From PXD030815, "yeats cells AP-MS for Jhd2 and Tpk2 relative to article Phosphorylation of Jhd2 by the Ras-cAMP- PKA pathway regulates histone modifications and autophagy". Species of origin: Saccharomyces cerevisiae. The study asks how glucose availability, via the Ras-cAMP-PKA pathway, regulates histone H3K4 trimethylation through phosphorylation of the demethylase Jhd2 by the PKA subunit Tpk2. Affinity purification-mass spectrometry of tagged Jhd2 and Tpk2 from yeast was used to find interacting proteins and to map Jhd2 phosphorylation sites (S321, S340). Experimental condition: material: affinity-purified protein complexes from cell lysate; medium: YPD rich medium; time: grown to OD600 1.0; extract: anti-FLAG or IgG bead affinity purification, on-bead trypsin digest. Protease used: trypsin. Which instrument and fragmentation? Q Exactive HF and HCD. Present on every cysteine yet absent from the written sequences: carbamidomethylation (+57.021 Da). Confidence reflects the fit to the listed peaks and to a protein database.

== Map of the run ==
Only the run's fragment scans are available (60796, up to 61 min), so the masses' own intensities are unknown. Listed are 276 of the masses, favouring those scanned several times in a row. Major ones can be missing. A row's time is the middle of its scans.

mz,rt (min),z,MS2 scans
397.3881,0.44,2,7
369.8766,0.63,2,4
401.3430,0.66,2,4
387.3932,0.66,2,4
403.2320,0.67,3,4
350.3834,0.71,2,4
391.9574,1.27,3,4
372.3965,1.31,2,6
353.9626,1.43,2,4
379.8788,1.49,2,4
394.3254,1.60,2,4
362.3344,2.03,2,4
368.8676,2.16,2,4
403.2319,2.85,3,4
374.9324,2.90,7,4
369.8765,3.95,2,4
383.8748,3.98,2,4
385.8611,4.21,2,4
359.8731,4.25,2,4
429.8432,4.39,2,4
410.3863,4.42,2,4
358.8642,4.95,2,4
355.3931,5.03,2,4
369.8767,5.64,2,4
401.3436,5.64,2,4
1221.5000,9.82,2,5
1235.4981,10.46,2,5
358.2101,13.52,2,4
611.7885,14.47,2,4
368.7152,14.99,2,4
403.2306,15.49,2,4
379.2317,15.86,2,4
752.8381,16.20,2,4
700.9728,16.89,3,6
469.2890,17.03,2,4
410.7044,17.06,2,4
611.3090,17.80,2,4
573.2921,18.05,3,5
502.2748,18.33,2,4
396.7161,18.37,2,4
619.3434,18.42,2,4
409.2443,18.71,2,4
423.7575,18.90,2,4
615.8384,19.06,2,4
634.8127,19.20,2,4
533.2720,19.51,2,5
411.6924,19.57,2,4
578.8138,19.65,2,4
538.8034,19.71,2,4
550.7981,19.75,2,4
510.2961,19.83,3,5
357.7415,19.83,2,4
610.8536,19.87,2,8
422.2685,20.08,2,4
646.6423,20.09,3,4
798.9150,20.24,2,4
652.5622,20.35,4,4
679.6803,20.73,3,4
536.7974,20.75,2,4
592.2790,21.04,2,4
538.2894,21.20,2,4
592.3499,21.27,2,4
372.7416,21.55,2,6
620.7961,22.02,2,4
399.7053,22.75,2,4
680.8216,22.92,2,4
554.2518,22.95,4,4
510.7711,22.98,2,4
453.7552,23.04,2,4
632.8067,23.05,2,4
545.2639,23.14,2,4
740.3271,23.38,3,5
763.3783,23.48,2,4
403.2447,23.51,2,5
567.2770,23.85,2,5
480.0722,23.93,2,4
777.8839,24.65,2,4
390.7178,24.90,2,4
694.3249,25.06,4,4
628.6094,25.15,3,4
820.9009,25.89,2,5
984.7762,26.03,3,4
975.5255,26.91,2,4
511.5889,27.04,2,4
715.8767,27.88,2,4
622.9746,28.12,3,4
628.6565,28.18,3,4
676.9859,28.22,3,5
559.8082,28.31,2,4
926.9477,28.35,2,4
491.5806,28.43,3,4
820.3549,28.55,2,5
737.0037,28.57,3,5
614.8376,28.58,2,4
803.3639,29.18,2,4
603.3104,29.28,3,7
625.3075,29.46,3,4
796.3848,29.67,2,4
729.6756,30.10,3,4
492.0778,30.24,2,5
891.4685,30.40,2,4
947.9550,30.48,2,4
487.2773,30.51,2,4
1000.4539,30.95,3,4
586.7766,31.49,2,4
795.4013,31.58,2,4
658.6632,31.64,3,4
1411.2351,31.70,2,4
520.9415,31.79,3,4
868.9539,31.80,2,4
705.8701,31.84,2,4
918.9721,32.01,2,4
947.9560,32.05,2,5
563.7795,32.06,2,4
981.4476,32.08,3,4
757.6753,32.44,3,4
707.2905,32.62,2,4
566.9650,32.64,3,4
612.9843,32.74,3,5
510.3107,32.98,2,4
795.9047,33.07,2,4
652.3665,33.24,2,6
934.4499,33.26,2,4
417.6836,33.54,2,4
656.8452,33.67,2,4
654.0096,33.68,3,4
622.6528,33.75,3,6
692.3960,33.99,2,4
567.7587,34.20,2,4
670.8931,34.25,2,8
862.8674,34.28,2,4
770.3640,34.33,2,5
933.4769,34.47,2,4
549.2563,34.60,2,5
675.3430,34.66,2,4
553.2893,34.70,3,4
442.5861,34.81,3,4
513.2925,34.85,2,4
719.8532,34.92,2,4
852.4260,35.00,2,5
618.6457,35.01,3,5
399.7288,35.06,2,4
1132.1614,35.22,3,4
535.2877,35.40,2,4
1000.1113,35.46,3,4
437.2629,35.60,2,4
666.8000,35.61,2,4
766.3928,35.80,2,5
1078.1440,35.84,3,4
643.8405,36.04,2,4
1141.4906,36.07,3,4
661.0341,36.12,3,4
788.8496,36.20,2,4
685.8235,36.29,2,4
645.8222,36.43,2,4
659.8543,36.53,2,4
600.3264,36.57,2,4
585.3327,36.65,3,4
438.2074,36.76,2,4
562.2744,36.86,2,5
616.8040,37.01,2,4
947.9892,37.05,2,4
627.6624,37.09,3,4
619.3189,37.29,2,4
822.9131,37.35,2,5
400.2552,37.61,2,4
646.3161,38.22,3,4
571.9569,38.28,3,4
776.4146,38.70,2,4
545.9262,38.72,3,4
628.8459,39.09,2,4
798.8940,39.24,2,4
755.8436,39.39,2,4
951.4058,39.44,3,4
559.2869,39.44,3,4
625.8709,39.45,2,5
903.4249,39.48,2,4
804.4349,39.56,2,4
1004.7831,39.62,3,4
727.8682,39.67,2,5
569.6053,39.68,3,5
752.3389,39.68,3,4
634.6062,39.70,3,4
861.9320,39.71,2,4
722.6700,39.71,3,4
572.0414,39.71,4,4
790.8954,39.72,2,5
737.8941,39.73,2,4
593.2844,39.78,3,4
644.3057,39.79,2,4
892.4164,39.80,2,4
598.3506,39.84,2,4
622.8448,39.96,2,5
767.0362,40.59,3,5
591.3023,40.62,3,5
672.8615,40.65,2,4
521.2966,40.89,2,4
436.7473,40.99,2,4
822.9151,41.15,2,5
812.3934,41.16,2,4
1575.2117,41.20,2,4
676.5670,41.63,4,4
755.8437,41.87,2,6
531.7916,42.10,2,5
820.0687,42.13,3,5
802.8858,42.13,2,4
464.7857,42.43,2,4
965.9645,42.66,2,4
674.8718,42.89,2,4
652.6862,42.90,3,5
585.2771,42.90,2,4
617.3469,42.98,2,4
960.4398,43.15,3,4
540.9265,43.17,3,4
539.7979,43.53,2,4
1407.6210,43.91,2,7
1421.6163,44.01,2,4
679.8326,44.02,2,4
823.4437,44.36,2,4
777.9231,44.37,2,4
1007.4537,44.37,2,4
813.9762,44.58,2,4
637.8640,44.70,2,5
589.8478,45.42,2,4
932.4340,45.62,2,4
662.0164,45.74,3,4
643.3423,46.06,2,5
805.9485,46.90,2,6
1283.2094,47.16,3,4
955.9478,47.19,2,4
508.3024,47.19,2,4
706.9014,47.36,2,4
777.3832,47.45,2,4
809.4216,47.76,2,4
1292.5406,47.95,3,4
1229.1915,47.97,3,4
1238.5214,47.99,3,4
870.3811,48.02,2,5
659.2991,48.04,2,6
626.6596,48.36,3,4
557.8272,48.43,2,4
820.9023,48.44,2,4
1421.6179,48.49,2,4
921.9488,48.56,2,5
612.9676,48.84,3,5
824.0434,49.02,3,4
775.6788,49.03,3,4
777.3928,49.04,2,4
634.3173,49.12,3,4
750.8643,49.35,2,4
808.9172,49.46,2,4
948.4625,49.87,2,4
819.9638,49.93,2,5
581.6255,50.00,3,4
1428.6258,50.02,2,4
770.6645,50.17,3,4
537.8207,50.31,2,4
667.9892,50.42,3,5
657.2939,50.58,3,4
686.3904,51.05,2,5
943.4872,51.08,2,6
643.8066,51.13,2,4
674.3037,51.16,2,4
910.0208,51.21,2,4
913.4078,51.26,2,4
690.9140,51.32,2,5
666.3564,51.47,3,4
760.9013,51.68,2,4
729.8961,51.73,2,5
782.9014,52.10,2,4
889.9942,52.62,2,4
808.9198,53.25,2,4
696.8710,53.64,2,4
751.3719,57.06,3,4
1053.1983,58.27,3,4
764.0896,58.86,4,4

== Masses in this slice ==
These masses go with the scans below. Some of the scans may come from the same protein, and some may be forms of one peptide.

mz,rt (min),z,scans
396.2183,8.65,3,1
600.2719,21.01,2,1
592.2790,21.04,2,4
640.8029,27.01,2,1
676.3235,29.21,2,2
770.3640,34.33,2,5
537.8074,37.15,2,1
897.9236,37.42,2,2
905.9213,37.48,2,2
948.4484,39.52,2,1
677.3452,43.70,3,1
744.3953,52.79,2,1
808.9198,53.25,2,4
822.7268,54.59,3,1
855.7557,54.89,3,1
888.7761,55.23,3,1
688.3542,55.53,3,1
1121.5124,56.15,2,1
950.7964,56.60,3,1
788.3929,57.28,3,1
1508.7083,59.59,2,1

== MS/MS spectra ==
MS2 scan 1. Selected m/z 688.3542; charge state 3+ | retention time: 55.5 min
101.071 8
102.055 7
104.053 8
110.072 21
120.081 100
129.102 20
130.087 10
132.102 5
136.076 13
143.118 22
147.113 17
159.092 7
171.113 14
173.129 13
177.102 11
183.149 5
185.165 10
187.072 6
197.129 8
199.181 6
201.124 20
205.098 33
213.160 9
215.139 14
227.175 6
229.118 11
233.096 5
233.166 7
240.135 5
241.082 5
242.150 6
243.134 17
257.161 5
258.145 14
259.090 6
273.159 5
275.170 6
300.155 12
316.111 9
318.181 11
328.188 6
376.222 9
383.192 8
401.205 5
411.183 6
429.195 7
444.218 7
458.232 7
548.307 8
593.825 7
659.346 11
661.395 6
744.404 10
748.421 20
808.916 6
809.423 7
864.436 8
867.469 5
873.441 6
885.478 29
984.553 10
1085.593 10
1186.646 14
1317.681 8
Labelled peaks: 147.113 = y1 +K | 275.170 = y2 +Q | 376.222 = y3 +T | 548.307 = y5 +TA | 661.395 = y6 +L | 748.421 = y7 +S | 885.478 = y8 +H | 984.553 = y9 +V | 1085.593 = y10 +T | 1186.646 = y11 +T | 593.825 = y11^2+ | 1317.681 = y12 +M | 659.346 = y12^2+ | 744.404 = y14^2+ +GL | 873.441 = y16^2+ +EE | 205.098 = b2 +FG | 318.181 = b3 +I | 808.916 = b15^2+ | 129.102 = y1-H2O | 130.087 = y1-NH3 | 257.161 = y2-H2O | 258.145 = y2-NH3 | 867.469 = y8-H2O | 864.436 = y16-H2O^2+ | 177.102 = a2 | 143.118 = int(GI-CO) | 171.113 = int(GI) | 173.129 = int(TV-CO) | 187.072 = int(EG) | 197.129 = int(LT-H2O) | 201.124 = int(TV) | 215.139 = int(LT) | 233.096 = int(MT) | 243.134 = int(IE) | 300.155 = int(GIE) | 101.071 = imm(Q) | 102.055 = imm(E) | 104.053 = imm(M) | 110.072 = imm(H) | 120.081 = imm(F) | 809.423 = b15^2+ isotope
Proposed sequence: FGIEEGLMTTVHSLTATQK
Confidence: 99%
Source protein: Glyceraldehyde-3-phosphate dehydrogenase 3 (TDH3, P00359)

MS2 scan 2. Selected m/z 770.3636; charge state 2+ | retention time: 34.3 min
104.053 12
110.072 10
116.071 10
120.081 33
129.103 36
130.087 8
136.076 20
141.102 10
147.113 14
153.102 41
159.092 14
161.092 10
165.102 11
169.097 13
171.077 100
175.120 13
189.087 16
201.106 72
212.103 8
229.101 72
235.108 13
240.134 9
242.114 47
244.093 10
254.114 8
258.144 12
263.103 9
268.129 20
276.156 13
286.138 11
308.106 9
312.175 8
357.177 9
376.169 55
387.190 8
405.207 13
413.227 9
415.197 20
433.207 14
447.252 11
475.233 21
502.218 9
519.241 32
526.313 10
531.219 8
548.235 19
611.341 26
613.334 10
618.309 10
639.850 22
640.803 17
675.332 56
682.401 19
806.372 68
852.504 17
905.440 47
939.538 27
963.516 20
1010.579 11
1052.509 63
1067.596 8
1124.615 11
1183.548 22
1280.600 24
Labelled peaks: 147.113 = y1 +K | 276.156 = y2 +E | 519.241 = y4 +NE | 618.309 = y5 +V | 675.332 = y6 +G | 806.372 = y7 +M | 905.440 = y8 +V | 1052.509 = y9 +F | 1183.548 = y10 +M | 1280.600 = y11 +P | 640.803 = y11^2+ | 189.087 = b2 +ST | 357.177 = b4 +AP | 129.103 = y1-H2O | 130.087 = y1-NH3 | 258.144 = y2-H2O | 387.190 = y3-H2O | 502.218 = y4-NH3 | 171.077 = b2-H2O | 242.114 = b3-H2O | 161.092 = a2 | 141.102 = int(AP-CO) | 169.097 = int(AP) | 201.106 = int(PM-CO) | 229.101 = int(PM) | 244.093 = int(NE) | 376.169 = int(PMF) | 104.053 = imm(M) | 120.081 = imm(F)
Proposed sequence: STAPMFVMGVNEEK
Confidence: 99%
Source protein: Glyceraldehyde-3-phosphate dehydrogenase 3 (TDH3, P00359) (or a close relative)

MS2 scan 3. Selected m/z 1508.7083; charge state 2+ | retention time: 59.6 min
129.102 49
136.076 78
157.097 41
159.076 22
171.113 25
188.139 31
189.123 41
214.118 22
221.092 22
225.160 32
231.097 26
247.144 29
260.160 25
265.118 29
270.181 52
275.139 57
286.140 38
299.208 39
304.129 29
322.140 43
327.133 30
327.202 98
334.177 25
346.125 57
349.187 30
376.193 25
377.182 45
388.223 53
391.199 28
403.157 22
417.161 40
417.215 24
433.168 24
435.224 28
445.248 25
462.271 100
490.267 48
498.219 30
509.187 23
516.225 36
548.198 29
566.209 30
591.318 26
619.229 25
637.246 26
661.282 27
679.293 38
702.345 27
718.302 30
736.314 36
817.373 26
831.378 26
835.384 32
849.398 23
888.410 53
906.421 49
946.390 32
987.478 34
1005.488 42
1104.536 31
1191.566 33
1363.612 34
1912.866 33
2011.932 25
Labelled peaks: 189.123 = y2 +GI | 260.160 = y3 +A | 1363.612 = y14 | 2011.932 = y20 | 157.097 = b2 +GV | 270.181 = b3 +L | 327.202 = b4 +G | 490.267 = b5 +Y | 591.318 = b6 +T | 835.384 = b8 +ED | 906.421 = b9 +A | 1005.488 = b10 +V | 1912.866 = b19 | 171.113 = y2-H2O | 702.345 = b7-H2O | 817.373 = b8-H2O | 888.410 = b9-H2O | 987.478 = b10-H2O | 129.102 = a2 | 299.208 = a4 | 462.271 = a5 | 286.140 = int(DAV) | 304.129 = int(GYT-H2O) | 322.140 = int(GYT) | 334.177 = int(LGY) | 346.125 = int(TED) | 417.161 = int(TEDA) | 435.224 = int(LGYT) | 509.187 = int(YTED) | 136.076 = imm(Y)
Proposed sequence: GVLGYTEDAVVSSDFLGDSHSSIFDASAGI
Confidence: 90%
Source protein: Glyceraldehyde-3-phosphate dehydrogenase 3 (TDH3, P00359)

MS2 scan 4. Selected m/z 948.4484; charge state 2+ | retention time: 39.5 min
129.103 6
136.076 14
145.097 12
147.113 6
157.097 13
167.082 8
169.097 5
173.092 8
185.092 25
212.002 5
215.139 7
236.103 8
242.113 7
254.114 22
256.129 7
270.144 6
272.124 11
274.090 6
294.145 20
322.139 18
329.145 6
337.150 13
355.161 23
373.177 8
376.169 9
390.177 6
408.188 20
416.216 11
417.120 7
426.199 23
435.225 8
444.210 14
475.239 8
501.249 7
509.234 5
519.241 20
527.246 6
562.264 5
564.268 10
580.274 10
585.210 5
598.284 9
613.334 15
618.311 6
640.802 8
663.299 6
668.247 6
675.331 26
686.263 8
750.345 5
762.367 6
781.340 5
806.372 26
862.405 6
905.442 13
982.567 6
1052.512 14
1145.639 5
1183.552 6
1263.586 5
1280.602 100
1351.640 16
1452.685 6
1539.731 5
Relative to scan 2, this peptide measures about 356.17 Da heavier. The peaks in common include that scan's y5, y6, y7, y8, y9, y10, y11 and y11^2+.
Labelled peaks: 147.113 = y1 +K | 519.241 = y4 +NEE | 618.311 = y5 +V | 675.331 = y6 +G | 806.372 = y7 +M | 905.442 = y8 +V | 1052.512 = y9 +F | 1183.552 = y10 +M | 1280.602 = y11 +P | 640.802 = y11^2+ | 1351.640 = y12 +A | 1452.685 = y13 +T | 1539.731 = y14 +S | 862.405 = y16^2+ +PS | 173.092 = b2 +TA | 270.144 = b3 +P | 444.210 = b5 +SS | 129.103 = y1-H2O | 1263.586 = y11-NH3 | 426.199 = b5-H2O | 527.246 = b6-H2O | 598.284 = b7-H2O | 145.097 = a2 | 416.216 = a5 | 157.097 = int(GV) | 167.082 = int(PS-H2O) | 169.097 = int(AP) | 185.092 = int(PS) | 254.114 = int(PSS-H2O) | 256.129 = int(APS) | 272.124 = int(PSS) | 376.169 = int(PMF) | 475.239 = int(PMFV) | 663.299 = int(PMFVMG)
Proposed sequence: TAPSSTAPMFVMGVNEEK
Confidence: 99%
Source protein: Glyceraldehyde-3-phosphate dehydrogenase 3 (TDH3, P00359) (or a close relative)

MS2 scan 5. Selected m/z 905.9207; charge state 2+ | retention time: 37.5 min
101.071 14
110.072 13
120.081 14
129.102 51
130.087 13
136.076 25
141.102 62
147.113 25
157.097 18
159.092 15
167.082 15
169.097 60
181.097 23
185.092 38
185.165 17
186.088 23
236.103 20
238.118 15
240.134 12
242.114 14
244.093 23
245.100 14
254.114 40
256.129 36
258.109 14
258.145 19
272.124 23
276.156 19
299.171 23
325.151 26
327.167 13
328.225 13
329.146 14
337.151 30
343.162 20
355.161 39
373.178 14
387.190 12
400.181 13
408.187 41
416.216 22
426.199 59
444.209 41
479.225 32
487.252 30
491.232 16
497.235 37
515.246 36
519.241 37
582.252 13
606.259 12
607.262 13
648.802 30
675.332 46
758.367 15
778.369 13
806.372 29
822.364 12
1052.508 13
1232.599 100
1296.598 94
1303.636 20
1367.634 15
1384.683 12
Against scan 4, the neutral mass is about 85.06 Da lighter. Recurring here: that scan's y1, y4, y6, y7 and y9. Moved by the same mass: scan 4's y13 to 1367.634 (y12 here).
Labelled peaks: 147.113 = y1 +K | 276.156 = y2 +E | 519.241 = y4 +NE | 675.332 = y6 +GV | 806.372 = y7 +M | 1052.508 = y9 +FV | 1296.598 = y11 +PM(ox) | 648.802 = y11^2+ | 1367.634 = y12 +A | 169.097 = b2 +AP | 256.129 = b3 +S | 343.162 = b4 +S | 444.209 = b5 +T | 515.246 = b6 +A | 129.102 = y1-H2O | 130.087 = y1-NH3 | 258.145 = y2-H2O | 387.190 = y3-H2O | 1232.599 = y11-CH4SO | 1303.636 = y12-CH4SO | 238.118 = b3-H2O | 325.151 = b4-H2O | 426.199 = b5-H2O | 497.235 = b6-H2O | 141.102 = a2 | 416.216 = a5 | 487.252 = a6 | 157.097 = int(GV) | 167.082 = int(PS-H2O) | 185.092 = int(PS) | 244.093 = int(NE) | 254.114 = int(PSS-H2O) | 272.124 = int(PSS) | 400.181 = int(GVNE) | 491.232 = int(PM(ox)FV) | 120.081 = imm(F)
Proposed sequence: APSSTAPM(ox)FVMGVNEEK
Confidence: 95%
Source protein: Glyceraldehyde-3-phosphate dehydrogenase 3 (TDH3, P00359) (or a close relative)

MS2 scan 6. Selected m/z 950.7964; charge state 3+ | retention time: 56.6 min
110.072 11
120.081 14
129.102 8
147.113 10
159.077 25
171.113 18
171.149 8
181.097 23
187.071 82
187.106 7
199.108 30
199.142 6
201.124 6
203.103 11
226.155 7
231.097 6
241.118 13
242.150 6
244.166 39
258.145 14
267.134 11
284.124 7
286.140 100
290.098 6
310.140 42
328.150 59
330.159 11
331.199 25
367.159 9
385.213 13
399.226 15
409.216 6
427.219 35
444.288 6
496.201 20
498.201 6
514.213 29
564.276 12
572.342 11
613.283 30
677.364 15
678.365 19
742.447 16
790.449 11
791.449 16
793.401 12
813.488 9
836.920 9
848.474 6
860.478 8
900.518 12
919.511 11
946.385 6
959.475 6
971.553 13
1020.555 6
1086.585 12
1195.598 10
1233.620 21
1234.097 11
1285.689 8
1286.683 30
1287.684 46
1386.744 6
Labelled peaks: 147.113 = y1 +K | 244.166 = y2 +P | 331.199 = y3 +S | 444.288 = y4 +L | 572.342 = y5 +Q | 742.447 = y7 +GI | 813.488 = y8 +A | 900.518 = y9 +S | 971.553 = y10 +A | 1086.585 = y11 +D | 187.071 = b2 +DA | 286.140 = b3 +V | 385.213 = b4 +V | 129.102 = y1-H2O | 226.155 = y2-H2O | 159.077 = a2 | 258.145 = a3 | 242.150 = int(AGI) | 290.098 = int(SSD) | 110.072 = imm(H) | 120.081 = imm(F)
Proposed sequence: DAVVSSDFLGDSHSSIFDASAGIQLSPK
Confidence: 90%
Source protein: Glyceraldehyde-3-phosphate dehydrogenase 3 (TDH3, P00359)

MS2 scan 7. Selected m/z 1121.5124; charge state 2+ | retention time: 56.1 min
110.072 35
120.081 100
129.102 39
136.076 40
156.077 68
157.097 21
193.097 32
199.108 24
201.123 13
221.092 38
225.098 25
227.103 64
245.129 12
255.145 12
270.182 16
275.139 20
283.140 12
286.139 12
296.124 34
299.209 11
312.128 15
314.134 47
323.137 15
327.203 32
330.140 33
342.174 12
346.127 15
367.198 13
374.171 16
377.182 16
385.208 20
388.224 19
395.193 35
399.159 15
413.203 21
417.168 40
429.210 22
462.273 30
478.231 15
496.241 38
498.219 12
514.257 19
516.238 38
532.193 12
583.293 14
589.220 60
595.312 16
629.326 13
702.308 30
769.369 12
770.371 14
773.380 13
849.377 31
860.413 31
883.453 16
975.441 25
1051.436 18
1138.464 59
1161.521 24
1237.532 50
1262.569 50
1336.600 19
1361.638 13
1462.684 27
Relative to scan 3, the neutral mass is about 774.39 Da lighter. Recurring here: scan 3's b2, b3 and b4. Shifted by that mass: that scan's y14 to 589.220 (y6 here), y20 to 1237.532 (y12 here).
Labelled peaks: 330.140 = y3 +HSS | 417.168 = y4 +S | 532.193 = y5 +D | 589.220 = y6 +G | 702.308 = y7 +L | 849.377 = y8 +F | 1051.436 = y10 +SD | 1138.464 = y11 +S | 1237.532 = y12 +V | 1336.600 = y13 +V | 157.097 = b2 +GV | 270.182 = b3 +L | 327.203 = b4 +G | 312.128 = y3-H2O | 399.159 = y4-H2O | 129.102 = a2 | 299.209 = a4 | 286.139 = int(DAV) | 346.127 = int(TED) | 385.208 = int(DAVV) | 110.072 = imm(H) | 120.081 = imm(F) | 136.076 = imm(Y)
Proposed sequence: GVLGYTEDAVVSSDFLGDSHSS
Confidence: 99%
Source protein: Glyceraldehyde-3-phosphate dehydrogenase 3 (TDH3, P00359)

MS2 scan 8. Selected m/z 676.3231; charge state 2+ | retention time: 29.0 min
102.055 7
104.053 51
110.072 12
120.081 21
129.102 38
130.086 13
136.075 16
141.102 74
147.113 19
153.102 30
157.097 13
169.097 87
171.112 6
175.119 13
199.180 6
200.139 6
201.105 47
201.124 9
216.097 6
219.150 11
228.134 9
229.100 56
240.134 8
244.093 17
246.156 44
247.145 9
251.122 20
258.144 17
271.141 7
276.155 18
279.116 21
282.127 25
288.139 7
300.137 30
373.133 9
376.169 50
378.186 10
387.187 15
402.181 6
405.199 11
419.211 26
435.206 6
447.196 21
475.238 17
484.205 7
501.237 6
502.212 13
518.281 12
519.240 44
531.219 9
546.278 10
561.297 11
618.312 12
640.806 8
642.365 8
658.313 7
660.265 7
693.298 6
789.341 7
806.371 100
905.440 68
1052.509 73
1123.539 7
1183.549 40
Relative to scan 2, this peptide measures about 188.08 Da lighter. The peaks in common include scan 2's y2, y4, y5, y7, y8, y9, y10 and y11^2+. Shifted by that mass: that scan's b4 to 169.097 (b2 here).
Labelled peaks: 147.113 = y1 +K | 276.155 = y2 +E | 405.199 = y3 +E | 519.240 = y4 +N | 618.312 = y5 +V | 806.371 = y7 +MG | 905.440 = y8 +V | 1052.509 = y9 +F | 1183.549 = y10 +M | 640.806 = y11^2+ +P | 169.097 = b2 +AP | 300.137 = b3 +M | 546.278 = b5 +FV | 129.102 = y1-H2O | 130.086 = y1-NH3 | 258.144 = y2-H2O | 387.187 = y3-H2O | 502.212 = y4-NH3 | 789.341 = y7-NH3 | 282.127 = b3-H2O | 141.102 = a2 | 518.281 = a5 | 157.097 = int(GV) | 201.105 = int(PM-CO) | 216.097 = int(NE-CO) | 219.150 = int(FV-CO) | 229.100 = int(PM) | 244.093 = int(NE) | 247.145 = int(FV) | 251.122 = int(MF-CO) | 271.141 = int(GVN) | 279.116 = int(MF) | 288.139 = int(VMG) | 373.133 = int(NEE) | 376.169 = int(PMF) | 378.186 = int(MFV) | 402.181 = int(MGVN) | 435.206 = int(FVMG) | 475.238 = int(PMFV) | 102.055 = imm(E) | 104.053 = imm(M) | 120.081 = imm(F)
Proposed sequence: APMFVMGVNEEK
Confidence: 99%
Source protein: Glyceraldehyde-3-phosphate dehydrogenase 3 (TDH3, P00359) (or a close relative)

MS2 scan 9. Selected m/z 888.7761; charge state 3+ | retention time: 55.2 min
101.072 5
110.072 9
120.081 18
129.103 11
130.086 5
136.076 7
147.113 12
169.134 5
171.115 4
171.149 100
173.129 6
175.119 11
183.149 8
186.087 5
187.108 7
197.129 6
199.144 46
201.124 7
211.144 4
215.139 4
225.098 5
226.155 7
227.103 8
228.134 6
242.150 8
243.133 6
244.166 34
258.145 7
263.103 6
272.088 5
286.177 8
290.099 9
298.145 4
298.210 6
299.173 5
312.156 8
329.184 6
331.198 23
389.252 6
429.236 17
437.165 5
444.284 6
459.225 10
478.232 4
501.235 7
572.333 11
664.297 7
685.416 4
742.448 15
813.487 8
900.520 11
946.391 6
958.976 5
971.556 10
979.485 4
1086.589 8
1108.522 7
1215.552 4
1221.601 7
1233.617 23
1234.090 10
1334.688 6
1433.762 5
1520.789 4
Relative to scan 6, the neutral mass is about 186.06 Da lighter. The peaks in common include that scan's y3, y4, y5, y7, y8, y9, y10 and y11.
Labelled peaks: 147.113 = y1 +K | 244.166 = y2 +P | 331.198 = y3 +S | 444.284 = y4 +L | 572.333 = y5 +Q | 685.416 = y6 +I | 742.448 = y7 +G | 813.487 = y8 +A | 900.520 = y9 +S | 971.556 = y10 +A | 1086.589 = y11 +D | 1433.762 = y14 +SIF | 1520.789 = y15 +S | 958.976 = y19^2+ | 1233.617 = y24^2+ | 199.144 = b2 +VV | 286.177 = b3 +S | 129.103 = y1-H2O | 130.086 = y1-NH3 | 226.155 = y2-H2O | 171.149 = a2 | 171.115 = int(LG) | 173.129 = int(SI-CO) | 187.108 = int(VS) | 201.124 = int(SI) | 225.098 = int(SH) | 242.150 = int(IQ) | 263.103 = int(DF) | 272.088 = int(SSD-H2O) | 290.099 = int(SSD) | 299.173 = int(GIQ) | 329.184 = int(QLS) | 437.165 = int(SSDF) | 101.072 = imm(Q) | 110.072 = imm(H) | 120.081 = imm(F)
Proposed sequence: VVSSDFLGDSHSSIFDASAGIQLSPK
Confidence: 99%
Source protein: Glyceraldehyde-3-phosphate dehydrogenase 3 (TDH3, P00359)

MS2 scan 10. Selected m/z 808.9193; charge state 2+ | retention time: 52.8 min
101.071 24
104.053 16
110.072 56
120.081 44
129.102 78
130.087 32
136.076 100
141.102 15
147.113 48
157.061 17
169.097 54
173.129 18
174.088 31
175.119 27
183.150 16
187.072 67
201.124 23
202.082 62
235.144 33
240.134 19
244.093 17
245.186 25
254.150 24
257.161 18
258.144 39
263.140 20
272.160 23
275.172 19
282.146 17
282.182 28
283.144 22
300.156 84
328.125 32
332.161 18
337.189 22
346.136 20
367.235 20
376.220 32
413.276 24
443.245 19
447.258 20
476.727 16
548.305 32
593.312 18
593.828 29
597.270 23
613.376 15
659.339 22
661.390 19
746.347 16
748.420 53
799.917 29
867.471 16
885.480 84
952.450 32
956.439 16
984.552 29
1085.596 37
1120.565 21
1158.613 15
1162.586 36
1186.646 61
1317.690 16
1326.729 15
Relative to scan 1, this peptide measures about 446.22 Da lighter. The peaks in common include scan 1's y6, y7, y8, y9, y10, y11, y11^2+ and y12.
Labelled peaks: 147.113 = y1 +K | 275.172 = y2 +Q | 376.220 = y3 +T | 447.258 = y4 +A | 548.305 = y5 +T | 661.390 = y6 +L | 748.420 = y7 +S | 885.480 = y8 +H | 443.245 = y8^2+ | 984.552 = y9 +V | 1085.596 = y10 +T | 1186.646 = y11 +T | 593.828 = y11^2+ | 1317.690 = y12 +M | 187.072 = b2 +EG | 300.156 = b3 +L | 129.102 = y1-H2O | 130.087 = y1-NH3 | 257.161 = y2-H2O | 258.144 = y2-NH3 | 867.471 = y8-H2O | 282.146 = b3-H2O | 272.160 = a3 | 799.917 = precursor-H2O^2+ | 173.129 = int(TV-CO) | 201.124 = int(TV) | 101.071 = imm(Q) | 104.053 = imm(M) | 110.072 = imm(H)
Proposed sequence: EGLMTTVHSLTATQK
Confidence: 99%
Source protein: Glyceraldehyde-3-phosphate dehydrogenase 3 (TDH3, P00359)

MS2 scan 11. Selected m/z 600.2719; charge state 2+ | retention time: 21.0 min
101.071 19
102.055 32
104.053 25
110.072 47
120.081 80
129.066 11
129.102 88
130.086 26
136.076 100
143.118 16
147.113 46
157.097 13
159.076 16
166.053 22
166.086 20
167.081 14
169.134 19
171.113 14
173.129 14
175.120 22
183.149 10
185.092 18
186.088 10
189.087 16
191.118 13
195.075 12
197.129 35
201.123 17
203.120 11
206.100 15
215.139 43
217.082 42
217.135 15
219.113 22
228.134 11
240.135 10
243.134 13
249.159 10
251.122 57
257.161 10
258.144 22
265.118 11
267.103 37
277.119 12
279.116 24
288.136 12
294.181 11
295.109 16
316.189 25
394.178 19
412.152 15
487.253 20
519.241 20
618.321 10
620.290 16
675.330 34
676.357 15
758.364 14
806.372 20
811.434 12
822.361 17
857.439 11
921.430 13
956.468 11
Against scan 5, this peptide measures about 611.30 Da lighter. Recurring here: scan 5's y1, y4 and y6.
Labelled peaks: 147.113 = y1 +K | 519.241 = y4 +NEE | 675.330 = y6 +GV | 822.361 = y7 +M(ox) | 921.430 = y8 +V | 279.116 = b2 +MF | 129.102 = y1-H2O | 130.086 = y1-NH3 | 258.144 = y2-H2O | 758.364 = y7-CH4SO | 857.439 = y8-CH4SO | 251.122 = a2 | 394.178 = int(FVM(ox)) | 102.055 = imm(E) | 104.053 = imm(M) | 120.081 = imm(F)
Proposed sequence: MFVM(ox)GVNEEK
Confidence: 65%
Also possible: M(ox)FVMGVNEEK, probability 25%
Positional isomers that this scan does not fully resolve.
Source protein: Glyceraldehyde-3-phosphate dehydrogenase 3 (TDH3, P00359) (or a close relative)

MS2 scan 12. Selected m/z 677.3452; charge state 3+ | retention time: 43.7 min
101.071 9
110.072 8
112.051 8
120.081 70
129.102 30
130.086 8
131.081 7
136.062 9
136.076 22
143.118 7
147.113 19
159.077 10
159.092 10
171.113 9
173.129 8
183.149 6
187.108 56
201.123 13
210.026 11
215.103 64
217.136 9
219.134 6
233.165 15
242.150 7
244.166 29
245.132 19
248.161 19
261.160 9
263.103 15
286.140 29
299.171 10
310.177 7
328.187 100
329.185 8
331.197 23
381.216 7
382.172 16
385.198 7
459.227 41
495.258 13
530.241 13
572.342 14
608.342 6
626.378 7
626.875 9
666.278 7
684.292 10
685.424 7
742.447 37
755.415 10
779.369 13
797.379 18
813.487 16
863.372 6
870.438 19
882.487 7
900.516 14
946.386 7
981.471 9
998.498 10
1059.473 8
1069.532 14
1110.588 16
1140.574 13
Compared with scan 9, this peptide measures about 634.29 Da lighter. Shared peaks include that scan's y1, y2, y3, y5, y6, y7, y8 and y9.
Labelled peaks: 147.113 = y1 +K | 244.166 = y2 +P | 331.197 = y3 +S | 572.342 = y5 +QL | 685.424 = y6 +I | 742.447 = y7 +G | 813.487 = y8 +A | 900.516 = y9 +S | 171.113 = b2 +LG | 286.140 = b3 +D | 684.292 = b7 | 797.379 = b8 +I | 1059.473 = b10 +FD | 530.241 = b10^2+ | 129.102 = y1-H2O | 130.086 = y1-NH3 | 666.278 = b7-H2O | 779.369 = b8-H2O | 143.118 = a2 | 242.150 = int(AGI) | 299.171 = int(GIQ) | 329.185 = int(QLS) | 101.071 = imm(Q) | 110.072 = imm(H) | 120.081 = imm(F)
Proposed sequence: LGDSHSSIFDASAGIQLSPK
Confidence: 99%
Source protein: Glyceraldehyde-3-phosphate dehydrogenase 3 (TDH3, P00359)

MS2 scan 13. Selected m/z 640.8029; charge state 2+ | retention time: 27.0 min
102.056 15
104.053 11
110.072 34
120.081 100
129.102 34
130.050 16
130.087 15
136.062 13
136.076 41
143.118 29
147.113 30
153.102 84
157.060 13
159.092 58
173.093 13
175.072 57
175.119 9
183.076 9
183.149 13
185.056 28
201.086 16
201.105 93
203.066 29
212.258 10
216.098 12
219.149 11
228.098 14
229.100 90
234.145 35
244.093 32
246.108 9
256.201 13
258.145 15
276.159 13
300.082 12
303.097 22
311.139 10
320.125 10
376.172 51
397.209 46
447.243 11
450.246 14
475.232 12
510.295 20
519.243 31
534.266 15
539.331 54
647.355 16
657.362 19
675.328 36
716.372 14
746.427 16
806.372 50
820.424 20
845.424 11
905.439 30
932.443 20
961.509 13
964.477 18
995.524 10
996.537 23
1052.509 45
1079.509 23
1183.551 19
Against scan 8, the neutral mass is about 71.04 Da lighter. Recurring here: that scan's y1, y2, y4, y7, y8, y9 and y10. Moved by the same mass: that scan's b3 to 229.100 (b2 here), b5 to 475.232 (b4 here).
Labelled peaks: 147.113 = y1 +K | 276.159 = y2 +E | 519.243 = y4 +NE | 675.328 = y6 +GV | 806.372 = y7 +M | 905.439 = y8 +V | 1052.509 = y9 +F | 1183.551 = y10 +M | 229.100 = b2 +PM | 376.172 = b3 +F | 475.232 = b4 +V | 129.102 = y1-H2O | 130.087 = y1-NH3 | 258.145 = y2-H2O | 201.105 = a2 | 447.243 = a4 | 102.056 = imm(E) | 104.053 = imm(M) | 120.081 = imm(F)
Proposed sequence: PMFVMGVNEEK
Confidence: 99%
Source protein: Glyceraldehyde-3-phosphate dehydrogenase 3 (TDH3, P00359) (or a close relative)

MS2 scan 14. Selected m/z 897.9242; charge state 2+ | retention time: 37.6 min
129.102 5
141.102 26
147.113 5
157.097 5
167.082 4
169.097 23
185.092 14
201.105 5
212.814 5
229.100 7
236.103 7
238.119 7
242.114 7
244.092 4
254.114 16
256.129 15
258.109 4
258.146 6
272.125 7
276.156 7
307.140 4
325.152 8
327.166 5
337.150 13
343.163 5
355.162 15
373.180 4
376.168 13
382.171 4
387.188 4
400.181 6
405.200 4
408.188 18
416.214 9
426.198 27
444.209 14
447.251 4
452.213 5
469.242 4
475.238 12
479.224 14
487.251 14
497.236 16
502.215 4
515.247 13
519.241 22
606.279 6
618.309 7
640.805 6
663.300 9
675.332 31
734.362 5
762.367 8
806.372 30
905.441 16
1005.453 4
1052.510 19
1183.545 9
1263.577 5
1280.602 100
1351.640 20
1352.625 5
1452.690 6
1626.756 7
Relative to scan 5, this peptide measures about 15.99 Da lighter. The peaks in common include that scan's b5, b6, y1, y2, y4, y6, y7 and y9. Moved by the same mass, divided by the ion's charge: scan 5's y11 to 1280.602, y11^2+ to 640.805, y12 to 1351.640.
Labelled peaks: 147.113 = y1 +K | 276.156 = y2 +E | 405.200 = y3 +E | 519.241 = y4 +N | 618.309 = y5 +V | 675.332 = y6 +G | 806.372 = y7 +M | 905.441 = y8 +V | 1052.510 = y9 +F | 1183.545 = y10 +M | 1280.602 = y11 +P | 640.805 = y11^2+ | 1351.640 = y12 +A | 1452.690 = y13 +T | 1626.756 = y15 +SS | 169.097 = b2 +AP | 256.129 = b3 +S | 343.163 = b4 +S | 444.209 = b5 +T | 515.247 = b6 +A | 129.102 = y1-H2O | 258.146 = y2-H2O | 387.188 = y3-H2O | 502.215 = y4-NH3 | 1263.577 = y11-NH3 | 238.119 = b3-H2O | 325.152 = b4-H2O | 426.198 = b5-H2O | 497.236 = b6-H2O | 141.102 = a2 | 416.214 = a5 | 487.251 = a6 | 157.097 = int(GV) | 167.082 = int(PS-H2O) | 185.092 = int(PS) | 201.105 = int(PM-CO) | 229.100 = int(PM) | 244.092 = int(NE) | 254.114 = int(PSS-H2O) | 272.125 = int(PSS) | 376.168 = int(PMF) | 400.181 = int(GVNE) | 475.238 = int(PMFV) | 606.279 = int(PMFVM) | 663.300 = int(PMFVMG)
Proposed sequence: APSSTAPMFVMGVNEEK
Confidence: 99%
Source protein: Glyceraldehyde-3-phosphate dehydrogenase 3 (TDH3, P00359) (or a close relative)

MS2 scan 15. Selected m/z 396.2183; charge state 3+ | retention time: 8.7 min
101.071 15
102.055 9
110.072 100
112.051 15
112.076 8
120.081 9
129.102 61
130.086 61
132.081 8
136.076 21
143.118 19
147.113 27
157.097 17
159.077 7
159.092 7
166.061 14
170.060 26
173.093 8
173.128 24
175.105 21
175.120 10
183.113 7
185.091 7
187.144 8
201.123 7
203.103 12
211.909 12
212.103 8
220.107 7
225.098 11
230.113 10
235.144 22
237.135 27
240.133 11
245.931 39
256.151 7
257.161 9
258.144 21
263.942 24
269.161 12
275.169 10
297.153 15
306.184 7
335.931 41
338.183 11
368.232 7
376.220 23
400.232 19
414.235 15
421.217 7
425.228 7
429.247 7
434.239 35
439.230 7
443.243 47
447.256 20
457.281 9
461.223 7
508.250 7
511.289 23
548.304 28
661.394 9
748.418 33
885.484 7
Compared with scan 10, this peptide measures about 430.19 Da lighter. Recurring here: that scan's y2, y3, y4, y5, y6, y7, y8 and y8^2+.
Labelled peaks: 147.113 = y1 +K | 275.169 = y2 +Q | 376.220 = y3 +T | 447.256 = y4 +A | 548.304 = y5 +T | 661.394 = y6 +L | 748.418 = y7 +S | 885.484 = y8 +H | 443.243 = y8^2+ | 203.103 = b2 +TT | 439.230 = b4 +VH | 129.102 = y1-H2O | 130.086 = y1-NH3 | 257.161 = y2-H2O | 258.144 = y2-NH3 | 429.247 = y4-H2O | 434.239 = y8-H2O^2+ | 185.091 = b2-H2O | 421.217 = b4-H2O | 508.250 = b5-H2O | 175.105 = a2 | 173.093 = int(TA) | 173.128 = int(TV-CO) | 183.113 = int(TV-H2O) | 201.123 = int(TV) | 212.103 = int(TQ-H2O) | 225.098 = int(HS) | 230.113 = int(TQ) | 237.135 = int(VH) | 338.183 = int(TVH) | 101.071 = imm(Q) | 110.072 = imm(H)
Proposed sequence: TTVHSLTATQK
Confidence: 99%
Source protein: Glyceraldehyde-3-phosphate dehydrogenase 3 (TDH3, P00359)

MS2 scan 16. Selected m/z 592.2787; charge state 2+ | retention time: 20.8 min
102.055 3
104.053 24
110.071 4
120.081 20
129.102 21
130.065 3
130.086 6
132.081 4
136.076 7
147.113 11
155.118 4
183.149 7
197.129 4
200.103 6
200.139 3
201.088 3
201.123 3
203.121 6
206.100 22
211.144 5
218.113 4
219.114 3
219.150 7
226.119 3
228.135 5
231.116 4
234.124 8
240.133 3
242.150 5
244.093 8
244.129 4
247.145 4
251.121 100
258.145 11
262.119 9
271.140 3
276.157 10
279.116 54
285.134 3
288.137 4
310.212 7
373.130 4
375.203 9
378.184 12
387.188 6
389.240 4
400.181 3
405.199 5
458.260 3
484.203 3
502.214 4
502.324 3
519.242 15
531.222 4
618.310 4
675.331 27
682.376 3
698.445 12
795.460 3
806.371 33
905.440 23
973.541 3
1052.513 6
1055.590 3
Relative to scan 13, the neutral mass is about 97.05 Da lighter. Shared peaks include scan 13's y1, y2, y4, y6, y7, y8 and y9. Shifted by that mass: that scan's b3 to 279.116 (b2 here), b4 to 378.184 (b3 here).
Labelled peaks: 147.113 = y1 +K | 276.157 = y2 +E | 405.199 = y3 +E | 519.242 = y4 +N | 618.310 = y5 +V | 675.331 = y6 +G | 806.371 = y7 +M | 905.440 = y8 +V | 1052.513 = y9 +F | 279.116 = b2 +MF | 378.184 = b3 +V | 129.102 = y1-H2O | 130.086 = y1-NH3 | 258.145 = y2-H2O | 387.188 = y3-H2O | 502.214 = y4-NH3 | 251.121 = a2 | 203.121 = int(VM-CO) | 219.150 = int(FV-CO) | 231.116 = int(VM) | 244.093 = int(NE) | 247.145 = int(FV) | 271.140 = int(GVN) | 288.137 = int(VMG) | 400.181 = int(GVNE) | 102.055 = imm(E) | 104.053 = imm(M) | 120.081 = imm(F)
Proposed sequence: MFVMGVNEEK
Confidence: 99%
Source protein: Glyceraldehyde-3-phosphate dehydrogenase 3 (TDH3, P00359) (or a close relative)

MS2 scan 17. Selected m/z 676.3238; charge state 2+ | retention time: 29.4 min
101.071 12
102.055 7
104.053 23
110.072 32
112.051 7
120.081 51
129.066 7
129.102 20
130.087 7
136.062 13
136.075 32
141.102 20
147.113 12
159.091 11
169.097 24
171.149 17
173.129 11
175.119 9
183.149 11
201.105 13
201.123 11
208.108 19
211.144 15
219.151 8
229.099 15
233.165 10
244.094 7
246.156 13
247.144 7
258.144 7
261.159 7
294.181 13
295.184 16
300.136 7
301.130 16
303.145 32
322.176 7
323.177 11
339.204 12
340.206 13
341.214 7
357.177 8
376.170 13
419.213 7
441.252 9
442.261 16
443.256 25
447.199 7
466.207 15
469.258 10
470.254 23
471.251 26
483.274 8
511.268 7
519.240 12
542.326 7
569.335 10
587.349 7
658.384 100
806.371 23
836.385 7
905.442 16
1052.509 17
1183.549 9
The same precursor as scan 8 and at about the same time. Shared peaks include that scan's b2, b3, y1, y4, y7, y8, y9 and y10.
Labelled peaks: 147.113 = y1 +K | 519.240 = y4 +NEE | 806.371 = y7 +MGV | 905.442 = y8 +V | 1052.509 = y9 +F | 1183.549 = y10 +M | 169.097 = b2 +AP | 300.136 = b3 +M | 129.102 = y1-H2O | 130.087 = y1-NH3 | 258.144 = y2-H2O | 141.102 = a2 | 376.170 = int(PMF) | 102.055 = imm(E) | 104.053 = imm(M) | 120.081 = imm(F)
Proposed sequence: APMFVMGVNEEK
Confidence: 99%
Source protein: Glyceraldehyde-3-phosphate dehydrogenase 3 (TDH3, P00359) (or a close relative)

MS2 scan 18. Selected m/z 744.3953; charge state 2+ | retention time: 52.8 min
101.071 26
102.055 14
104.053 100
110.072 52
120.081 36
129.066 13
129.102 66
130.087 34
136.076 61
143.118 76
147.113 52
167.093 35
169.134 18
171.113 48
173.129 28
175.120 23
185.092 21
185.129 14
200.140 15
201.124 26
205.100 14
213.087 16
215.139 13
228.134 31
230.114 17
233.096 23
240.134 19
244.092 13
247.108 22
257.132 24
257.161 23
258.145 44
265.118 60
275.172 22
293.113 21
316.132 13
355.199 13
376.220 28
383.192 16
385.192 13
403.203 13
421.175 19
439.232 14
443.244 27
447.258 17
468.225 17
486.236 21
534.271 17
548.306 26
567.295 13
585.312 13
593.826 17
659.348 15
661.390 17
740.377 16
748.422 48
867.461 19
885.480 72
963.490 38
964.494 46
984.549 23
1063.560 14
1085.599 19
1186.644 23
Relative to scan 10, this peptide measures about 129.05 Da lighter. The peaks in common include scan 10's y6, y7, y8, y8^2+, y9, y10, y11 and y11^2+. Moved by the same mass: scan 10's b3 to 171.113 (b2 here).
Labelled peaks: 147.113 = y1 +K | 275.172 = y2 +Q | 376.220 = y3 +T | 447.258 = y4 +A | 548.306 = y5 +T | 661.390 = y6 +L | 748.422 = y7 +S | 885.480 = y8 +H | 443.244 = y8^2+ | 984.549 = y9 +V | 1085.599 = y10 +T | 1186.644 = y11 +T | 593.826 = y11^2+ | 659.348 = y12^2+ +M | 171.113 = b2 +GL | 403.203 = b4 +MT | 740.377 = b7 +TVH | 129.102 = y1-H2O | 130.087 = y1-NH3 | 257.161 = y2-H2O | 258.145 = y2-NH3 | 385.192 = b4-H2O | 486.236 = b5-H2O | 585.312 = b6-H2O | 143.118 = a2 | 173.129 = int(TV-CO) | 201.124 = int(TV) | 205.100 = int(MT-CO) | 215.139 = int(LT) | 230.114 = int(TQ) | 233.096 = int(MT) | 439.232 = int(TTVH) | 101.071 = imm(Q) | 104.053 = imm(M) | 110.072 = imm(H)
Proposed sequence: GLMTTVHSLTATQK
Confidence: 99%
Source protein: Glyceraldehyde-3-phosphate dehydrogenase 3 (TDH3, P00359)

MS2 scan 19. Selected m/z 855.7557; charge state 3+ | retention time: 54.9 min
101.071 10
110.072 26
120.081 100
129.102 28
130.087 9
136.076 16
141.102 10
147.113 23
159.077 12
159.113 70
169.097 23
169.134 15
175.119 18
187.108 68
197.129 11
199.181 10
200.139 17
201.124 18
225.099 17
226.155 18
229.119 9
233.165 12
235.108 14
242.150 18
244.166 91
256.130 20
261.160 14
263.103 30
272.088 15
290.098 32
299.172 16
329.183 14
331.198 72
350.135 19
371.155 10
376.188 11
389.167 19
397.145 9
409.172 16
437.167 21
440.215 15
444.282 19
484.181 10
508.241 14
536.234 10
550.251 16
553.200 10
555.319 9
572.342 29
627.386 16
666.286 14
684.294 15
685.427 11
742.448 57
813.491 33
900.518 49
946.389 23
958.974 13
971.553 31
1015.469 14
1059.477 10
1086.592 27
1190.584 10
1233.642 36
Relative to scan 9, this peptide measures about 99.06 Da lighter. Recurring here: scan 9's y4, y5, y6, y7, y8, y9, y10 and y19^2+.
Labelled peaks: 147.113 = y1 +K | 244.166 = y2 +P | 331.198 = y3 +S | 444.282 = y4 +L | 572.342 = y5 +Q | 685.427 = y6 +I | 742.448 = y7 +G | 813.491 = y8 +A | 900.518 = y9 +S | 971.553 = y10 +A | 1233.642 = y12 +FD | 958.974 = y19^2+ | 187.108 = b2 +VS | 389.167 = b4 +SD | 536.234 = b5 +F | 129.102 = y1-H2O | 130.087 = y1-NH3 | 226.155 = y2-H2O | 555.319 = y5-NH3 | 169.097 = b2-H2O | 256.130 = b3-H2O | 371.155 = b4-H2O | 159.113 = a2 | 508.241 = a5 | 159.077 = int(AS) | 201.124 = int(SI) | 225.099 = int(SH) | 233.165 = int(FL-CO) | 235.108 = int(DF-CO) | 242.150 = int(IQ) | 261.160 = int(FL) | 263.103 = int(DF) | 272.088 = int(SSD-H2O) | 290.098 = int(SSD) | 299.172 = int(GIQ) | 329.183 = int(QLS) | 350.135 = int(SDF) | 376.188 = int(DFL) | 397.145 = int(GDSH) | 437.167 = int(SSDF) | 101.071 = imm(Q) | 110.072 = imm(H) | 120.081 = imm(F)
Proposed sequence: VSSDFLGDSHSSIFDASAGIQLSPK
Confidence: 99%
Source protein: Glyceraldehyde-3-phosphate dehydrogenase 3 (TDH3, P00359)

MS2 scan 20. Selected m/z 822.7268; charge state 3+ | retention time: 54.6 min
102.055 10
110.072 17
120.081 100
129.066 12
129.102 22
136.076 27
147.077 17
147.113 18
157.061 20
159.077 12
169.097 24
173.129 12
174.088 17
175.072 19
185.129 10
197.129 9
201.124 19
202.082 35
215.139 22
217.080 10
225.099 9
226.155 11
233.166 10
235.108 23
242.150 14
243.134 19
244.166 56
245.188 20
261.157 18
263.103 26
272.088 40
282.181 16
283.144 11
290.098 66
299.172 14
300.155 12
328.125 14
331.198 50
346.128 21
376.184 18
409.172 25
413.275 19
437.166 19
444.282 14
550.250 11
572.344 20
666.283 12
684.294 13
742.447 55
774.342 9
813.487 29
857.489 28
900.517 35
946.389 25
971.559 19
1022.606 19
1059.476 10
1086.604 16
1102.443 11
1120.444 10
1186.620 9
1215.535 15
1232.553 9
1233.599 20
Against scan 19, the neutral mass is about 99.09 Da lighter. Shared peaks include scan 19's y2, y3, y4, y5, y7, y8, y9 and y10.
Labelled peaks: 147.113 = y1 +K | 244.166 = y2 +P | 331.198 = y3 +S | 444.282 = y4 +L | 572.344 = y5 +Q | 742.447 = y7 +GI | 813.487 = y8 +A | 900.517 = y9 +S | 971.559 = y10 +A | 175.072 = b2 +SS | 290.098 = b3 +D | 437.166 = b4 +F | 550.250 = b5 +L | 946.389 = b9 | 1120.444 = b11 +SS | 129.102 = y1-H2O | 226.155 = y2-H2O | 157.061 = b2-H2O | 272.088 = b3-H2O | 1102.443 = b11-H2O | 1215.535 = b12-H2O | 147.077 = a2 | 409.172 = a4 | 1233.599 = precursor^2+ | 129.066 = int(AG) | 159.077 = int(AS) | 173.129 = int(SI-CO) | 201.124 = int(SI) | 225.099 = int(SH) | 235.108 = int(DF-CO) | 242.150 = int(IQ) | 263.103 = int(DF) | 299.172 = int(GIQ) | 376.184 = int(DFL) | 110.072 = imm(H) | 120.081 = imm(F)
Proposed sequence: SSDFLGDSHSSIFDASAGIQLSPK
Confidence: 99%
Source protein: Glyceraldehyde-3-phosphate dehydrogenase 3 (TDH3, P00359)

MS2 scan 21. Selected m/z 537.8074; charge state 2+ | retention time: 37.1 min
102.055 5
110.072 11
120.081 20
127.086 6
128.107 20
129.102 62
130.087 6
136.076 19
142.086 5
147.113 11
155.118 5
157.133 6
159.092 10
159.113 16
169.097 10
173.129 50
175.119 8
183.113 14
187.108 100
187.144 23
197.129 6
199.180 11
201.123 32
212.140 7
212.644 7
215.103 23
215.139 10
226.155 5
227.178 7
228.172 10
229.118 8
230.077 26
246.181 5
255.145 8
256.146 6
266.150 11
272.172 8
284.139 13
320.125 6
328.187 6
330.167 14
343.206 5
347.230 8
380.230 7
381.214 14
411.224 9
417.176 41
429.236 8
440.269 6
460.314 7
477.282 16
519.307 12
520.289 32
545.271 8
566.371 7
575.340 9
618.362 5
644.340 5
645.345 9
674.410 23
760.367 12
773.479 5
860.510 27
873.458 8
Labelled peaks: 147.113 = y1 +K | 246.181 = y2 +V | 347.230 = y3 +T | 460.314 = y4 +L | 575.340 = y5 +D | 674.410 = y6 +V | 773.479 = y7 +V | 860.510 = y8 +S | 215.103 = b2 +DV | 129.102 = y1-H2O | 130.087 = y1-NH3 | 228.172 = y2-H2O | 187.108 = a2 | 328.187 = int(VDL) | 330.167 = int(DLT) | 429.236 = int(VDLT)
Proposed sequence: DVSVVDLTVK
Confidence: 99%
Source protein: Glyceraldehyde-3-phosphate dehydrogenase 3 (TDH3, P00359) (or a close relative)

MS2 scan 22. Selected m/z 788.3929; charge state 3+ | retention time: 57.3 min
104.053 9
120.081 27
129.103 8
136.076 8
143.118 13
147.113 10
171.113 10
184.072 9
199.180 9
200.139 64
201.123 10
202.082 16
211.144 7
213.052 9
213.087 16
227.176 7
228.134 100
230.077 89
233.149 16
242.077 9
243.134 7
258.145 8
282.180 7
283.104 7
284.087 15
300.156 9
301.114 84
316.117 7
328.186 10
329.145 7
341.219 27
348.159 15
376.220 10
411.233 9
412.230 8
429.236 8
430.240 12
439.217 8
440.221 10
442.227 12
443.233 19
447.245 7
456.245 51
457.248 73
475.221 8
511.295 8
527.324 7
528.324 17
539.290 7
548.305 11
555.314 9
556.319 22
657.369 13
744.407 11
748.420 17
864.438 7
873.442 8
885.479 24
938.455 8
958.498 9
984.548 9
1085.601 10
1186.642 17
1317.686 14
Against scan 1, this peptide measures about 300.12 Da heavier. The peaks in common include that scan's y5, y7, y8, y9, y10, y11, y12 and y16^2+.
Labelled peaks: 147.113 = y1 +K | 376.220 = y3 +TQ | 548.305 = y5 +TA | 748.420 = y7 +SL | 885.479 = y8 +H | 984.548 = y9 +V | 1085.601 = y10 +T | 1186.642 = y11 +T | 1317.686 = y12 +M | 873.442 = y16^2+ | 958.498 = y18^2+ +GI | 230.077 = b2 +ND | 301.114 = b3 +A | 129.103 = y1-H2O | 258.145 = y2-NH3 | 864.438 = y16-H2O^2+ | 213.052 = b2-NH3 | 283.104 = b3-H2O | 284.087 = b3-NH3 | 202.082 = a2 | 300.156 = int(GIE) | 104.053 = imm(M) | 120.081 = imm(F)
Proposed sequence: NDAFGIEEGLMTTVHSLTATQK
Confidence: 99%
Source protein: Glyceraldehyde-3-phosphate dehydrogenase 3 (TDH3, P00359)

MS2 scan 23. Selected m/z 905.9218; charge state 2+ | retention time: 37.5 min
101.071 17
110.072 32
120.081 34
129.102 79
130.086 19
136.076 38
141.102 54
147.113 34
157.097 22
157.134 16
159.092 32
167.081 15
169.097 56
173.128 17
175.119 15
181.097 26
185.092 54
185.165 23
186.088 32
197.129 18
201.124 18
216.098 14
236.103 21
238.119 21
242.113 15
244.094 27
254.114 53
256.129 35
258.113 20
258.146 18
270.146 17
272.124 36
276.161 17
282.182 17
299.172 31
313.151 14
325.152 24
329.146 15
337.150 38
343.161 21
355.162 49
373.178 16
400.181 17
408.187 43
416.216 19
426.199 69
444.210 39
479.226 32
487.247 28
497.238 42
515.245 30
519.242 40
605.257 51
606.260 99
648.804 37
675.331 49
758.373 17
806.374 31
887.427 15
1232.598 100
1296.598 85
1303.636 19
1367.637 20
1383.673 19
Same precursor as scan 5 and at about the same time. Recurring here: scan 5's b6, y1, y4, y6, y7, y11, y11^2+ and y12.
Labelled peaks: 147.113 = y1 +K | 519.242 = y4 +NEE | 675.331 = y6 +GV | 806.374 = y7 +M | 1296.598 = y11 | 648.804 = y11^2+ | 1367.637 = y12 +A | 169.097 = b2 +AP | 256.129 = b3 +S | 343.161 = b4 +S | 444.210 = b5 +T | 515.245 = b6 +A | 129.102 = y1-H2O | 130.086 = y1-NH3 | 258.146 = y2-H2O | 887.427 = y8-H2O | 1232.598 = y11-CH4SO | 1303.636 = y12-CH4SO | 238.119 = b3-H2O | 325.152 = b4-H2O | 426.199 = b5-H2O | 497.238 = b6-H2O | 141.102 = a2 | 416.216 = a5 | 254.114 = int(PSS-H2O) | 270.146 = int(TAP) | 272.124 = int(PSS) | 400.181 = int(GVNE) | 120.081 = imm(F)
Proposed sequence: APSSTAPM(ox)FVMGVNEEK
Confidence: 95%
Source protein: Glyceraldehyde-3-phosphate dehydrogenase 3 (TDH3, P00359) (or a close relative)

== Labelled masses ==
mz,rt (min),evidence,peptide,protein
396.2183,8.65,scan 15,TTVHSLTATQK,TDH3
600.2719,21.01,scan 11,MFVM(ox)GVNEEK (site uncertain),TDH3 (or a close relative)
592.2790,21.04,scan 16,MFVMGVNEEK,TDH3 (or a close relative)
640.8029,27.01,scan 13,PMFVMGVNEEK,TDH3 (or a close relative)
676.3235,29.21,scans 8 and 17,APMFVMGVNEEK,TDH3 (or a close relative)
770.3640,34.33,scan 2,STAPMFVMGVNEEK,TDH3 (or a close relative)
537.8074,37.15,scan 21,DVSVVDLTVK,TDH3 (or a close relative)
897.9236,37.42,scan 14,APSSTAPMFVMGVNEEK,TDH3 (or a close relative)
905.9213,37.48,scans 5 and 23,APSSTAPM(ox)FVMGVNEEK,TDH3 (or a close relative)
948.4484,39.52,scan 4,TAPSSTAPMFVMGVNEEK,TDH3 (or a close relative)
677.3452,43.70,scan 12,LGDSHSSIFDASAGIQLSPK,TDH3
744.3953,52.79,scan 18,GLMTTVHSLTATQK,TDH3
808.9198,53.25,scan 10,EGLMTTVHSLTATQK,TDH3
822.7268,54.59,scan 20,SSDFLGDSHSSIFDASAGIQLSPK,TDH3
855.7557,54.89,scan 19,VSSDFLGDSHSSIFDASAGIQLSPK,TDH3
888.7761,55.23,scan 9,VVSSDFLGDSHSSIFDASAGIQLSPK,TDH3
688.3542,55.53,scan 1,FGIEEGLMTTVHSLTATQK,TDH3
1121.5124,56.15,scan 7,GVLGYTEDAVVSSDFLGDSHSS,TDH3
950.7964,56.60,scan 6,DAVVSSDFLGDSHSSIFDASAGIQLSPK,TDH3
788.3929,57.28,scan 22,NDAFGIEEGLMTTVHSLTATQK,TDH3
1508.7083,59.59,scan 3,GVLGYTEDAVVSSDFLGDSHSSIFDASAGI,TDH3

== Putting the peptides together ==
- Scans 1, 2, 3, 4, 5, 6, 7, 8, 9, 10, 11, 12, 13, 14, 15, 16, 17, 18, 19, 20, 21, 22 and 23: 19 peptides of Glyceraldehyde-3-phosphate dehydrogenase 3 (TDH3, P00359). These scans cover residues 120-137, 163-184, 237-246 and 270-304 of its 332 residues. 7 of the peptides could also come from a close relative.